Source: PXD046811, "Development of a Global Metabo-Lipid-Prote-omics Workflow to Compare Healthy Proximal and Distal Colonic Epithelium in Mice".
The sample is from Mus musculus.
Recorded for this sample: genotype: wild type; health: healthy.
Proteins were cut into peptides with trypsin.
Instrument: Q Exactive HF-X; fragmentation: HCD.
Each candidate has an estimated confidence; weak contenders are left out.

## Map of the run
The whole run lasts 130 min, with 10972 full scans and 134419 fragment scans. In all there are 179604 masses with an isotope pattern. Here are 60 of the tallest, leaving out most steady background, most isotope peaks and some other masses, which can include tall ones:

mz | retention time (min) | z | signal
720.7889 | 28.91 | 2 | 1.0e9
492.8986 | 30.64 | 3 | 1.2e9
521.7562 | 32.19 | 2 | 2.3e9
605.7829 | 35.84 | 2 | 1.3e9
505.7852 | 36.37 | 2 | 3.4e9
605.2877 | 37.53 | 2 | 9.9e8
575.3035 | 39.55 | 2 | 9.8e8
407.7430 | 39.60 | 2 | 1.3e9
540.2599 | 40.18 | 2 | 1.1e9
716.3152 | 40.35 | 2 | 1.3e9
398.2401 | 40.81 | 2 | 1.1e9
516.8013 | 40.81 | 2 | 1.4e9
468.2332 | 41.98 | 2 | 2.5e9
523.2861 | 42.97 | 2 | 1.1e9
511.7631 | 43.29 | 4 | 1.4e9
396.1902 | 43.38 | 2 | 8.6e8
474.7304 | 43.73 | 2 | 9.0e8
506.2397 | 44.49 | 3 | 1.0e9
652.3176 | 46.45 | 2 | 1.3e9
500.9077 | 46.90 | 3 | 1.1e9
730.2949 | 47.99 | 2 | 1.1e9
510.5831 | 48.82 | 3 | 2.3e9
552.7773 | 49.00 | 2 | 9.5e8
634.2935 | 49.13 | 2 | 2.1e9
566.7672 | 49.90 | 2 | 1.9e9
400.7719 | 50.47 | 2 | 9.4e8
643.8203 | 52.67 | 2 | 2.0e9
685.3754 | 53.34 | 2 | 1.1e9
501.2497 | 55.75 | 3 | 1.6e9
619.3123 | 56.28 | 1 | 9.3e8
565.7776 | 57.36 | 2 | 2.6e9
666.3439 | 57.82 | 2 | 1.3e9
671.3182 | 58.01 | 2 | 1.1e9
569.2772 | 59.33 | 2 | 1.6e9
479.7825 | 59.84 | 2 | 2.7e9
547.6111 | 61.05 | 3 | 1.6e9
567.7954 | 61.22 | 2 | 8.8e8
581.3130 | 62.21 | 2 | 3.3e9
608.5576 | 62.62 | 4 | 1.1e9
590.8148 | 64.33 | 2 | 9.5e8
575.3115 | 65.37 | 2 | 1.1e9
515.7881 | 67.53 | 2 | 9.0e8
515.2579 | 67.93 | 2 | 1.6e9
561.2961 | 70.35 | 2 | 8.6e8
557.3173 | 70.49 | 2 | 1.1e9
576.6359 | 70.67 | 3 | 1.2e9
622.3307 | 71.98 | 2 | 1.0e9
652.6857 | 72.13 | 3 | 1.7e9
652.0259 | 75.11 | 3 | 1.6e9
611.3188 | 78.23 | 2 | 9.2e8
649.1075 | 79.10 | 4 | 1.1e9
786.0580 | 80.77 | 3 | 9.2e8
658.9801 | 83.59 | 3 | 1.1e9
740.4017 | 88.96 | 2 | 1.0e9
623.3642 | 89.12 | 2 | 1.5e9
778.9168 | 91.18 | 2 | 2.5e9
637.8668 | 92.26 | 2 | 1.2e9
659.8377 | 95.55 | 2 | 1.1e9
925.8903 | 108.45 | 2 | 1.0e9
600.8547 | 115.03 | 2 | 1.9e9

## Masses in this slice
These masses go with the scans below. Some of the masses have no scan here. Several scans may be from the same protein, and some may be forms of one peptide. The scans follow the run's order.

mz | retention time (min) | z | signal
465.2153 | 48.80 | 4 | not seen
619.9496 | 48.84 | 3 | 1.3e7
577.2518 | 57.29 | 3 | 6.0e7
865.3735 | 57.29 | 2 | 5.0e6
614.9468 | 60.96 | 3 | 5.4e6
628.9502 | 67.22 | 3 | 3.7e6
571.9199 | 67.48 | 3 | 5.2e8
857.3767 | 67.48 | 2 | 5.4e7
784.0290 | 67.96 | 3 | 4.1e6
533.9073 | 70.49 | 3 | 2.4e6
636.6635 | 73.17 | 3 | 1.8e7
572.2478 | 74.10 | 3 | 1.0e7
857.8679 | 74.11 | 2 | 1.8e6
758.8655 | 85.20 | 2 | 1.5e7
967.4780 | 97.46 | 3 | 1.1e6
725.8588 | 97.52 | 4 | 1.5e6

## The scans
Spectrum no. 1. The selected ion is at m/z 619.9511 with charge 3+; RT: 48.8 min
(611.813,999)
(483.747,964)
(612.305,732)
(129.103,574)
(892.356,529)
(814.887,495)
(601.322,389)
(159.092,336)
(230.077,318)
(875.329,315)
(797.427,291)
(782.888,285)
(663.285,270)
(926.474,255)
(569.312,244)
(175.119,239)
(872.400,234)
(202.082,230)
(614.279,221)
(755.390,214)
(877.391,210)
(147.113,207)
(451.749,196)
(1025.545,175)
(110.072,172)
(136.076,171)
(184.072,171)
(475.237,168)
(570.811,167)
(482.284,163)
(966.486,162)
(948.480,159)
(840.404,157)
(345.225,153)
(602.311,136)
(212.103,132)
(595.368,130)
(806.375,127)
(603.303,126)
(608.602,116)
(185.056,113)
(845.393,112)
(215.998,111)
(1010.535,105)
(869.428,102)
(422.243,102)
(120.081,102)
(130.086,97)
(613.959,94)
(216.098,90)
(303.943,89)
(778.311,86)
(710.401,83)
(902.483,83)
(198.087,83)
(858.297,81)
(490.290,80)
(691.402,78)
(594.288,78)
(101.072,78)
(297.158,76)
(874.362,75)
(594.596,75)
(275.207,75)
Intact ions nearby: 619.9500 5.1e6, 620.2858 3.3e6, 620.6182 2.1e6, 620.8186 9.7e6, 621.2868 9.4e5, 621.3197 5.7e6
Shortlist:
- NDGNYRGDPNWFM[+15.9949]KK	99%
Protein: Transgelin (Tagln, P37804)
Matched peaks:
120.08	F immonium
129.10	y1-H2O
130.09	y1-NH3
136.08	Y immonium
147.11	y1
159.09	W immonium
202.08	a2
212.10	int(PN)
230.08	b2
275.21	y2
422.24	y3
451.75	y7-CH4SO++
475.24	y7-NH3++
483.75	y7++
569.31	y4
614.28	precursor-NH3+++
755.39	y5
782.89	y13-CH4SO++
806.38	y13-NH3++
814.89	y13++
840.40	y14-CH4SO++
869.43	y6
872.40	y14++
875.33	b8-NH3
892.36	b8
902.48	y7-CH4SO
966.49	y7
Likely interfering peptide: QSVESDIHGLR (2+, m/z 620.82): y1 175.12, b2 216.10, y3 345.23, y4 482.28, y5 595.37, y7 797.43, y8 926.47, y9 1025.55

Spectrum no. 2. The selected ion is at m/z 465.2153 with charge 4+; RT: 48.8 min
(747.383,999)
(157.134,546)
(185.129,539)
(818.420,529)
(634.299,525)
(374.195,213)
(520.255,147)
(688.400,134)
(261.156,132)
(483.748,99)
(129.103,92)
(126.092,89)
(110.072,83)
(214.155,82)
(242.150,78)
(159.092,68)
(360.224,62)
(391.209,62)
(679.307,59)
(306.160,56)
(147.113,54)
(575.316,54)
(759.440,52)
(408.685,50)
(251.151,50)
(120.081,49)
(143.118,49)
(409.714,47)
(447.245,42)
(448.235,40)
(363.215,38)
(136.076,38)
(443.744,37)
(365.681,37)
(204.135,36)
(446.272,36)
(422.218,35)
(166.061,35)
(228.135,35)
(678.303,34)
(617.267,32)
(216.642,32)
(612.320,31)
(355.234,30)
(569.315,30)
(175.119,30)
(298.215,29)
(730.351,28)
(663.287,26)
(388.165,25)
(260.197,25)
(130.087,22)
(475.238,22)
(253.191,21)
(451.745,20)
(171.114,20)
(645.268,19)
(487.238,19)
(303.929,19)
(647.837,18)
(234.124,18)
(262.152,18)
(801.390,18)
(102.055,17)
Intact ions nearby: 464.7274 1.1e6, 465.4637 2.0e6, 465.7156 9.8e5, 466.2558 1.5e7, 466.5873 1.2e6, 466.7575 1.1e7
Same neutral mass as scan 1, at another charge and at about the same time. The peaks in common include scan 1's y1, y4 and y7++.
Shortlist:
- NDGNYRGDPNWFM[+15.9949]KK	60%
Protein: Transgelin (Tagln, P37804), if the peptide is right
Matched peaks:
120.08	F immonium
129.10	y1-H2O
130.09	y1-NH3
136.08	Y immonium
147.11	y1
159.09	W immonium
451.75	y7-CH4SO++
475.24	y7-NH3++
483.75	y7++
569.32	y4
645.27	b11++

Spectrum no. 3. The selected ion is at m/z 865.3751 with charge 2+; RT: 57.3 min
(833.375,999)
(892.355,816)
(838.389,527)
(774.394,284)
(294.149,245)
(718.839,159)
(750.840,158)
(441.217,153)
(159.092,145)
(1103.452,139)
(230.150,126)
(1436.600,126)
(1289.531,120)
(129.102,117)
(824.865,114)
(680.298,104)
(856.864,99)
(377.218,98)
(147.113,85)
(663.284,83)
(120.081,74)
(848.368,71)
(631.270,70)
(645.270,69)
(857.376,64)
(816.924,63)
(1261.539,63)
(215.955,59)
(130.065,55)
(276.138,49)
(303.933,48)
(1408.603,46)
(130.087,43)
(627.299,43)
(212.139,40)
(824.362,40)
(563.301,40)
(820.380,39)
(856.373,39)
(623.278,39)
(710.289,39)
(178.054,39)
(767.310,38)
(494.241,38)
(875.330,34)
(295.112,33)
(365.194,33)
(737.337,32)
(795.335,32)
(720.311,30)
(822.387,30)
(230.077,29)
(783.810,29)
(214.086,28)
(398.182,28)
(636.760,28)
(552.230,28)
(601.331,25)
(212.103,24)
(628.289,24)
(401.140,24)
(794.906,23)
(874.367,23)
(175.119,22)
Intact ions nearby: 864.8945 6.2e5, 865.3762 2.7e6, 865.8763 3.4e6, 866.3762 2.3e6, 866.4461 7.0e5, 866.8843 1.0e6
Compared with scan 1, the neutral mass is about 128.10 Da lighter. Shared peaks include that scan's b2, b8 and y1. Moved by the same mass, divided by the ion's charge: that scan's y3 to 294.15 (y2 here), y4 to 441.22 (y3 here), y5 to 627.30 (y4 here), y7 to 838.39 (y6 here), y13++ to 750.84 (y12++ here).
Shortlist:
- NDGNYRGDPNWFM[+15.9949]K	99%
Protein: Transgelin (Tagln, P37804)
Matched peaks:
120.08	F immonium
129.10	y1-H2O
130.09	y1-NH3
147.11	y1
159.09	W immonium
212.10	int(PN)
230.08	b2
230.15	y2-CH4SO
276.14	y2-H2O
294.15	y2
295.11	int(FM[+15.9949])
377.22	y3-CH4SO
398.18	int(PNW)
401.14	b4
441.22	y3
552.23	b10++
563.30	y4-CH4SO
627.30	y4
636.76	b11-NH3++
645.27	b11++
710.29	b12-NH3++
718.84	y12-CH4SO++
720.31	b6
750.84	y12++
774.39	y6-CH4SO
783.81	b13-NH3++
833.38	precursor-CH4SO++
838.39	y6
856.37	precursor-H2O++
856.86	precursor-NH3++
875.33	b8-NH3
892.36	b8
1103.45	b10
1261.54	a11
1289.53	b11
1408.60	a12
1436.60	b12

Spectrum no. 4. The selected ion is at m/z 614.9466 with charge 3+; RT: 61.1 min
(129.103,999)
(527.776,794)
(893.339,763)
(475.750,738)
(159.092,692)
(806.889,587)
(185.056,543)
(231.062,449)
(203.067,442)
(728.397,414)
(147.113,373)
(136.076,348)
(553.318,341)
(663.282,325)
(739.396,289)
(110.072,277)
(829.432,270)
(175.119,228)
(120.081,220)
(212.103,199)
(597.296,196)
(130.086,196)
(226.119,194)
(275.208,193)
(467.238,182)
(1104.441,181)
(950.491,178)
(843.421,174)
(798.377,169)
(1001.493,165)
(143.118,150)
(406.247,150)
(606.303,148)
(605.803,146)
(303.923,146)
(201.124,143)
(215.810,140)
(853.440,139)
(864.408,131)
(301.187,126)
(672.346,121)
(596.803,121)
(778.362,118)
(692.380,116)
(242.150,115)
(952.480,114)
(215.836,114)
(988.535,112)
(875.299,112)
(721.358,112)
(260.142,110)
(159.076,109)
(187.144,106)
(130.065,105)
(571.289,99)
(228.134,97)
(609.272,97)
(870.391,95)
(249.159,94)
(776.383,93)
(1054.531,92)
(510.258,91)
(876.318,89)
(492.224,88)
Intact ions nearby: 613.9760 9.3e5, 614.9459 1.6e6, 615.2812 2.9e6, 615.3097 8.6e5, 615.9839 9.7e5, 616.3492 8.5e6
Shortlist:
- N[+0.9840]DGNYRGDPNWFMKK	99%
Protein: Transgelin (Tagln, P37804)
Matched peaks:
120.08	F immonium
129.10	y1-H2O
130.09	y1-NH3
136.08	Y immonium
147.11	y1
159.09	W immonium
203.07	a2
212.10	int(PN)
231.06	b2
260.14	int(MK)
275.21	y2
406.25	y3
467.24	y7-NH3++
475.75	y7++
492.22	int(YRGD)
553.32	y4
609.27	precursor-NH3+++
721.36	y11++
739.40	y5
798.38	y13-NH3++
806.89	y13++
853.44	y6
864.41	y14++
876.32	b8-NH3
893.34	b8
950.49	y7
1104.44	b10

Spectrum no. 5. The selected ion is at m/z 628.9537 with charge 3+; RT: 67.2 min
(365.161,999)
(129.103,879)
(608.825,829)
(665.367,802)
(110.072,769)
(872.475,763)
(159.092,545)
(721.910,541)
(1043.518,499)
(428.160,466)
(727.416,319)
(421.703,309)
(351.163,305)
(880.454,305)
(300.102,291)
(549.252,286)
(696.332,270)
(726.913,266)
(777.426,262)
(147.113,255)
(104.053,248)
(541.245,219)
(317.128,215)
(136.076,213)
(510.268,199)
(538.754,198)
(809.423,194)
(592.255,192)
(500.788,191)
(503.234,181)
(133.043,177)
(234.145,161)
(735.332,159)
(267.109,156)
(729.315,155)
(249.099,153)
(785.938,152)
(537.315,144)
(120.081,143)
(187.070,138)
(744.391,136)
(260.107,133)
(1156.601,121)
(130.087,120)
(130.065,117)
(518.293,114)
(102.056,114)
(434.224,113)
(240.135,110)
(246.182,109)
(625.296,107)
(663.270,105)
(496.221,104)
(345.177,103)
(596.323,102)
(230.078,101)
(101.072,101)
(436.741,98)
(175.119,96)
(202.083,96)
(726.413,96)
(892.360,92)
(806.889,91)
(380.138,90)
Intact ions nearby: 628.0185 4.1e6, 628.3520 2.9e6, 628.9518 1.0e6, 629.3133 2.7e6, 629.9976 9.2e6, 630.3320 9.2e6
Shortlist:
- NDGNYRGDPNWFMK[+43.0058]K	35%
Protein: Transgelin (Tagln, P37804), if the peptide is right
Matched peaks:
104.05	M immonium
120.08	F immonium
129.10	y1-H2O
130.09	y1-NH3
136.08	Y immonium
147.11	y1
159.09	W immonium
202.08	a2
230.08	b2
596.32	y4
892.36	b8

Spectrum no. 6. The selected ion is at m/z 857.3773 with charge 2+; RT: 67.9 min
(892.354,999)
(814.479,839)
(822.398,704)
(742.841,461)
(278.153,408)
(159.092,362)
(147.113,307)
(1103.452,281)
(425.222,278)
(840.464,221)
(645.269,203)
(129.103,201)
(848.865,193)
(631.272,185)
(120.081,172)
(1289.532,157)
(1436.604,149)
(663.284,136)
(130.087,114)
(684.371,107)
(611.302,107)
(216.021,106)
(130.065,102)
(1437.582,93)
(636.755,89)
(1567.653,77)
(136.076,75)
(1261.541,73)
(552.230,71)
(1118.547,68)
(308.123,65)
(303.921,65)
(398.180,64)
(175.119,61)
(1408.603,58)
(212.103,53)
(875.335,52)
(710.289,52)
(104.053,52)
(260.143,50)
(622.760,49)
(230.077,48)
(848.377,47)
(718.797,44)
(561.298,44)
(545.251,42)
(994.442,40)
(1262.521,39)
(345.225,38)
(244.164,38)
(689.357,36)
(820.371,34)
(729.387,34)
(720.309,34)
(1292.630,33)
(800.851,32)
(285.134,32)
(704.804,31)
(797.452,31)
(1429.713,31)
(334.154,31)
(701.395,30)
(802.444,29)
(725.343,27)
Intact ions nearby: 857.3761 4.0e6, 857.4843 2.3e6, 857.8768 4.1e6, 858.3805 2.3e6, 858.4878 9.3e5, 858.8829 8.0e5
Compared with scan 3, the neutral mass is about 16.00 Da lighter. Recurring here: scan 3's b6, b8, b10, b10++, b11, b11++, b12 and y1. Moved by the same mass, divided by the ion's charge: that scan's y2 to 278.15, y3 to 425.22, y4 to 611.30, y6 to 822.40, y12++ to 742.84.
Shortlist:
- NDGNYRGDPNWFMK	99%
Protein: Transgelin (Tagln, P37804)
Matched peaks:
104.05	M immonium
120.08	F immonium
129.10	y1-H2O
130.09	y1-NH3
136.08	Y immonium
147.11	y1
159.09	W immonium
212.10	int(PN)
230.08	b2
260.14	y2-H2O
278.15	y2
334.15	int(WF)
398.18	int(PNW)
425.22	y3
545.25	int(PNWF)
552.23	b10++
611.30	y4
636.76	b11-NH3++
645.27	b11++
710.29	b12-NH3++
718.80	b12++
720.31	b6
725.34	y5
742.84	y12++
822.40	y6
848.38	precursor-H2O++
848.87	precursor-NH3++
875.34	b8-NH3
892.35	b8
994.44	y8
1103.45	b10
1261.54	a11
1289.53	b11
1408.60	a12
1436.60	b12
1567.65	b13
Likely interfering peptide: ERMEQFTAQNEEEKTGGMAGGGPDALQTDGLR (4+, m/z 856.64): y1 175.12, y3 345.23, y5 561.30, y6 689.36, y7 802.44

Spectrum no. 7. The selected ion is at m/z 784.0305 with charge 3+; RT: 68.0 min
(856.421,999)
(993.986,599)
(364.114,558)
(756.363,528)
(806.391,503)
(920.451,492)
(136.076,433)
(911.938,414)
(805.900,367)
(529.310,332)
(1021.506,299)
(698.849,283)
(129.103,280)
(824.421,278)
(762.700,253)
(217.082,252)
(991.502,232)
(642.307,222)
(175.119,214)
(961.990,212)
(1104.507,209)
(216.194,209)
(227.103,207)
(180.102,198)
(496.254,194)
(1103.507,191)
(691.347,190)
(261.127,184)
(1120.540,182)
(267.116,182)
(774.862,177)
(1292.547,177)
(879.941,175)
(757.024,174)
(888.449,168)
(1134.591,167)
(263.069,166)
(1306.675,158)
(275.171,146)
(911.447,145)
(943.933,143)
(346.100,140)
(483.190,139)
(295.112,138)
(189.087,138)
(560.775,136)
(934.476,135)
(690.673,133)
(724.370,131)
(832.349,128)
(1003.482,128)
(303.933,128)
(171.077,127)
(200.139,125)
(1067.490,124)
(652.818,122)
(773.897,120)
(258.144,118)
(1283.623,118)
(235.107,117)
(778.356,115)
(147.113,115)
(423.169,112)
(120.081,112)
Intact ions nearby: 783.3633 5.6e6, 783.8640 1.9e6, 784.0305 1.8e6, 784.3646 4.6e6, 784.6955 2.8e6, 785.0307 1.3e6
Shortlist:
- TDM[+15.9949]FQTVDLYEGKDM[+15.9949]AAVQR	99%
Protein: Transgelin (Tagln, P37804)
Matched peaks:
120.08	F immonium
136.08	Y immonium
175.12	y1
189.09	a2
217.08	b2
263.07	int(DM[+15.9949])
267.12	int(M[+15.9949]F-CO)
295.11	int(M[+15.9949]F)
423.17	int(M[+15.9949]FQ)
496.25	y9++
560.78	y10++
642.31	y11++
698.85	y12++
756.36	y13++
762.70	precursor-CH4SO+++
773.90	y14-CH4SO++
778.36	precursor-NH3+++
805.90	y14++
806.39	y7
824.42	y15-CH4SO++
856.42	y15++
888.45	y16-CH4SO++
911.45	y16-H2O++
911.94	y16-NH3++
920.45	y16++
934.48	y8
961.99	y17-CH4SO++
991.50	y9
993.99	y17++
1003.48	b9-CH4SO
1103.51	y10-NH3
1104.51	y10-NH3 iso1
1120.54	y10

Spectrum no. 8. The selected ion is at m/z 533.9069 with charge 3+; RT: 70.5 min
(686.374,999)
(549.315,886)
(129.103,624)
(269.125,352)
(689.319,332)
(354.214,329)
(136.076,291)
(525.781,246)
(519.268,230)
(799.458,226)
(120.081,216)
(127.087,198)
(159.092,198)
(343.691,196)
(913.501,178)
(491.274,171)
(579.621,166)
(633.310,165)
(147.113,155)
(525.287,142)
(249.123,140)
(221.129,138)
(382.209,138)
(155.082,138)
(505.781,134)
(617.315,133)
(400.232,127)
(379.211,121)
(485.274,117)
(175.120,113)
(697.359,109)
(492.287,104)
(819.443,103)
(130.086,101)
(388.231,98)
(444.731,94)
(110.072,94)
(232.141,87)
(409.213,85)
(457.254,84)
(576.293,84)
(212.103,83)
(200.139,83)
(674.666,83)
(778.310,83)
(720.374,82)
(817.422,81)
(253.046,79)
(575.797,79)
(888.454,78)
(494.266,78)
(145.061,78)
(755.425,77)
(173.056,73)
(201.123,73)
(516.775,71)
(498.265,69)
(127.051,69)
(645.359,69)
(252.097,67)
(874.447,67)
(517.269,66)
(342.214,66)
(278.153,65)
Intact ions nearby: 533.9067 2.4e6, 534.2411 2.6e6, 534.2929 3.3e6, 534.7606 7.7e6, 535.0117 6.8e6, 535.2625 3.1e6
Compared with scan 6, the neutral mass is about 114.04 Da lighter. Shared peaks include that scan's y1 and y2. Moved by the same mass: that scan's b8 to 778.31 (b7 here).
Shortlist:
- DGNYRGDPNWFMK	75%
Protein: Transgelin (Tagln, P37804), if the peptide is right
Matched peaks:
120.08	F immonium
129.10	y1-H2O
130.09	y1-NH3
136.08	Y immonium
145.06	a2
147.11	y1
159.09	W immonium
173.06	b2
278.15	y2
778.31	b7

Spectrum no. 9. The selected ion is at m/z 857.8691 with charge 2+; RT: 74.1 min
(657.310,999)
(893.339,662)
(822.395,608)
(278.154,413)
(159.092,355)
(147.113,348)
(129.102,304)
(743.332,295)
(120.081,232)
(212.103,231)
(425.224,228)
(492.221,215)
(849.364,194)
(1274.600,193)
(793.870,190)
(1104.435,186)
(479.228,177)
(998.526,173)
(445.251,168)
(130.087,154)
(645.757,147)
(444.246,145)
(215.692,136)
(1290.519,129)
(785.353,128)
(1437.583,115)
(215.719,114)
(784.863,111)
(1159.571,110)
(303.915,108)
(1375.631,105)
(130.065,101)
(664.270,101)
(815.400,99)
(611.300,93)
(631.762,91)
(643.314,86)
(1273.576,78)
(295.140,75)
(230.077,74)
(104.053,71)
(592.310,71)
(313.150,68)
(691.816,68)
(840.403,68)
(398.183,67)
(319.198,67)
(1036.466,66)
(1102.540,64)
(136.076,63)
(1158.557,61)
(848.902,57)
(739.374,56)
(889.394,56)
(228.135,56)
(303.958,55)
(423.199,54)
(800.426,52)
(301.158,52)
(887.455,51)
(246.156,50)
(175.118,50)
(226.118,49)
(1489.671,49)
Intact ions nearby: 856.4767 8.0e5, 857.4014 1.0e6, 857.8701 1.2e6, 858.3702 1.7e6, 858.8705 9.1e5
Compared with scan 6, this peptide measures about 0.98 Da heavier. The peaks in common include scan 6's b2, y1, y2, y3, y4 and y6. Moved by the same mass, divided by the ion's charge: that scan's b8 to 893.34, b10 to 1104.44, b11 to 1290.52, b11++ to 645.76, b12 to 1437.58.
Shortlist:
- NDGN[+0.9840]YRGDPNWFMK	98%
Protein: Transgelin (Tagln, P37804)
Matched peaks:
104.05	M immonium
120.08	F immonium
129.10	y1-H2O
130.09	y1-NH3
136.08	Y immonium
147.11	y1
159.09	W immonium
212.10	int(PN)
230.08	b2
278.15	y2
398.18	int(PNW)
425.22	y3
492.22	int(GN[+0.9840]YR)
611.30	y4
645.76	b11++
657.31	y10++
743.33	y12++
822.40	y6
893.34	b8
1104.44	b10
1290.52	b11
1437.58	b12

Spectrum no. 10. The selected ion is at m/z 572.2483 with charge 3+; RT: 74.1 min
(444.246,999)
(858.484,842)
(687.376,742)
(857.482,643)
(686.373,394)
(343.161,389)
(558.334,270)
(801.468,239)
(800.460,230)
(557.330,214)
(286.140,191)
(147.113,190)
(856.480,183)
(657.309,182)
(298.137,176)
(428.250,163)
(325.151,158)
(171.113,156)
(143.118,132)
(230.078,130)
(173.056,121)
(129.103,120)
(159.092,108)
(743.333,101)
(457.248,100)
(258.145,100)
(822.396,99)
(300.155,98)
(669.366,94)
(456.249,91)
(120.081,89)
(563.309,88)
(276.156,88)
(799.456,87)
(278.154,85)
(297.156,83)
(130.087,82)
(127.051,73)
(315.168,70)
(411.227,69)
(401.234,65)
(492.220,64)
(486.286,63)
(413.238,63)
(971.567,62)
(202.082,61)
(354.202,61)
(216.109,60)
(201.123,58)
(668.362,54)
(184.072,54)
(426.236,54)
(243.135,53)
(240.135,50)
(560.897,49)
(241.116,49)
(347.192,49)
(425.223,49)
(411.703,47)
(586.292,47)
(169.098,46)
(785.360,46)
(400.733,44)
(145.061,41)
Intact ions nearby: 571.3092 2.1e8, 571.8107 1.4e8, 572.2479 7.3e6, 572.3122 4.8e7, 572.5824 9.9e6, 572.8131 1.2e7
The same neutral mass as scan 9, at another charge and at about the same time. Shared peaks include that scan's b2, y1, y2, y3, y6, y10++ and y12++.
Shortlist:
- NDGN[+0.9840]YRGDPNWFMK	85%
Protein: Transgelin (Tagln, P37804)
Matched peaks:
120.08	F immonium
129.10	y1-H2O
130.09	y1-NH3
147.11	y1
159.09	W immonium
202.08	a2
230.08	b2
278.15	y2
411.70	y6++
425.22	y3
657.31	y10++
743.33	y12++
822.40	y6

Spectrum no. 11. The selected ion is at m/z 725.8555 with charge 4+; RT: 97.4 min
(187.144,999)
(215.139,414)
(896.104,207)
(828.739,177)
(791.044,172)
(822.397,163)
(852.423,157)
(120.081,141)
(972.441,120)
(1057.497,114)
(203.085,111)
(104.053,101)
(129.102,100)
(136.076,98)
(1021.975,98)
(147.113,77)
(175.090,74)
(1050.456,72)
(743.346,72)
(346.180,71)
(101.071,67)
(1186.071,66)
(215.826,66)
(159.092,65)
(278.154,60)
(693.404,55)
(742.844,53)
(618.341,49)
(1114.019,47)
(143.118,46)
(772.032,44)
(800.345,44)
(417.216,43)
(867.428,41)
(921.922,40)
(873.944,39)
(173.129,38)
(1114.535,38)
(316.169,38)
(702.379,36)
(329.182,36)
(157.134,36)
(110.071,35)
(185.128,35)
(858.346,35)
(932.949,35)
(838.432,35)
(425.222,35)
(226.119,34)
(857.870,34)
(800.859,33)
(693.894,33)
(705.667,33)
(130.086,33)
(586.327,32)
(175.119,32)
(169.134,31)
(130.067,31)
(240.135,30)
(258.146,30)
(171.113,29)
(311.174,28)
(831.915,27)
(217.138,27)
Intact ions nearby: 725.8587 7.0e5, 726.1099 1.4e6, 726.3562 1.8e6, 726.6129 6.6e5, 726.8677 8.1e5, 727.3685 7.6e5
Against scan 9, this peptide measures about 1185.67 Da heavier. Recurring here: scan 9's y1, y2, y3 and y6.
Shortlist:
- TLMALGSLAVTKN[+0.9840]DGNYRGDPNWFMK	85%
- TLMALGSLAVTKNDGN[+0.9840]YRGDPNWFMK	10%
Same sequence; the site is what is uncertain.
Protein: Transgelin (Tagln, P37804)
Matched peaks for the first candidate:
104.05	M immonium
120.08	F immonium
129.10	y1-H2O
130.09	y1-NH3
136.08	Y immonium
143.12	int(LG-CO)
147.11	y1
157.13	int(AL-CO)
159.09	W immonium
171.11	int(LG)
175.09	int(MA-CO)
185.13	int(AL)
187.14	a2
203.09	int(MA)
215.14	b2
240.14	int(LGS-H2O)
258.15	int(LGS)
278.15	y2
316.17	int(LMA)
329.18	int(ALGS)
346.18	b3
417.22	b4
425.22	y3
742.84	y12++
743.35	y12++ iso1
772.03	y20+++
791.04	y21+++
822.40	y6
828.74	y22+++
852.42	y23+++
857.87	y14++
867.43	b17-NH3++
896.10	y24+++
921.92	y15++
972.44	y16++
1021.98	y17++
1057.50	y18++
1186.07	y21++

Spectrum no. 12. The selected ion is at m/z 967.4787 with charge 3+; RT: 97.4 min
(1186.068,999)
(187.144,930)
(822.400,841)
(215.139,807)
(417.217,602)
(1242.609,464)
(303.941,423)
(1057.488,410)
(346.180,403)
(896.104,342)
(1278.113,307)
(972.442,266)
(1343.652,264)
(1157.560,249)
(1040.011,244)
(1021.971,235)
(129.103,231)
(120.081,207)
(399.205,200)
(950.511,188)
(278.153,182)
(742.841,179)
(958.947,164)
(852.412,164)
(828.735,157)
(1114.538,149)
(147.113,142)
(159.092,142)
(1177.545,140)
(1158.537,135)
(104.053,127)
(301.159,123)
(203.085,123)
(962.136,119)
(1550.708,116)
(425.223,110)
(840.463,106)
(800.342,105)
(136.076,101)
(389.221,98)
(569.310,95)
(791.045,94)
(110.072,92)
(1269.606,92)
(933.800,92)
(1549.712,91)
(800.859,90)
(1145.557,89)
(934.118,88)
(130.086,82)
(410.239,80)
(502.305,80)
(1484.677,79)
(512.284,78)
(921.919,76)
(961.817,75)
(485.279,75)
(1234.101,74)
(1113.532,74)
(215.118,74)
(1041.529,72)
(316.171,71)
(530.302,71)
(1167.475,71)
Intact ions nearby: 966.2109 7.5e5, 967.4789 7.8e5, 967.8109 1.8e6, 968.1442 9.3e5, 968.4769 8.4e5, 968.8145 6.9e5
The same neutral mass as scan 11, at another charge and at about the same time. Shared peaks include that scan's y12++, y15++, y16++, y17++, y18++, y21++, y23+++ and y24+++.
Shortlist:
- TLMALGSLAVTKN[+0.9840]DGNYRGDPNWFMK	98%
Protein: Transgelin (Tagln, P37804)
Matched peaks:
104.05	M immonium
120.08	F immonium
129.10	y1-H2O
130.09	y1-NH3
136.08	Y immonium
147.11	y1
159.09	W immonium
187.14	a2
203.09	int(MA)
215.14	b2
278.15	y2
316.17	int(LMA)
346.18	b3
389.22	a4
399.21	b4-H2O
417.22	b4
425.22	y3
502.31	a5
512.28	b5-H2O
530.30	b5
569.31	b6-H2O
742.84	y12++
822.40	y6
840.46	b9-H2O
852.41	y23+++
896.10	y24+++
921.92	y15++
972.44	y16++
1021.97	y17++
1040.01	b20++
1057.49	y18++
1145.56	b22++
1157.56	y20++
1177.55	y21-NH3++
1186.07	y21++
1234.10	y22-NH3++
1242.61	y22++
1269.61	y23-NH3++
1278.11	y23++
1343.65	y24++
1484.68	y12

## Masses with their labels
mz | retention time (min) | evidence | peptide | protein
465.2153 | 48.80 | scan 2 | NDGNYRGDPNWFM[+15.9949]KK (uncertain) | Tagln, if the peptide is right
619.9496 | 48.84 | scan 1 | NDGNYRGDPNWFM[+15.9949]KK | Tagln
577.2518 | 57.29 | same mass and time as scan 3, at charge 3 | NDGNYRGDPNWFM[+15.9949]K | Tagln
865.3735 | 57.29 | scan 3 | NDGNYRGDPNWFM[+15.9949]K | Tagln
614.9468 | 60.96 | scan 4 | N[+0.9840]DGNYRGDPNWFMKK | Tagln
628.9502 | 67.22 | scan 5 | NDGNYRGDPNWFMK[+43.0058]K (only a guess) | Tagln, if the peptide is right
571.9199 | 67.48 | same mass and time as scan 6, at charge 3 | NDGNYRGDPNWFMK | Tagln
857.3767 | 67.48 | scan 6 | NDGNYRGDPNWFMK | Tagln
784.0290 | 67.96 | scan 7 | TDM[+15.9949]FQTVDLYEGKDM[+15.9949]AAVQR | Tagln
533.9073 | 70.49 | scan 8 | DGNYRGDPNWFMK (uncertain) | Tagln, if the peptide is right
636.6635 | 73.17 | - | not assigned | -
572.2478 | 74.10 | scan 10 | NDGN[+0.9840]YRGDPNWFMK | Tagln
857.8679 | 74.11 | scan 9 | NDGN[+0.9840]YRGDPNWFMK | Tagln
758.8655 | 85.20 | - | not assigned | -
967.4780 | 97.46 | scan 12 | TLMALGSLAVTKN[+0.9840]DGNYRGDPNWFMK | Tagln
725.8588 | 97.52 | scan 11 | TLMALGSLAVTKN[+0.9840]DGNYRGDPNWFMK (site uncertain) | Tagln

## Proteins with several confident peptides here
- Scans 1, 3, 4, 6, 7, 9, 10, 11 and 12: 4 peptides of Transgelin (Tagln, P37804). These scans cover residues 109-155 of its 201 residues. Scans 2, 5 and 8 may belong here too.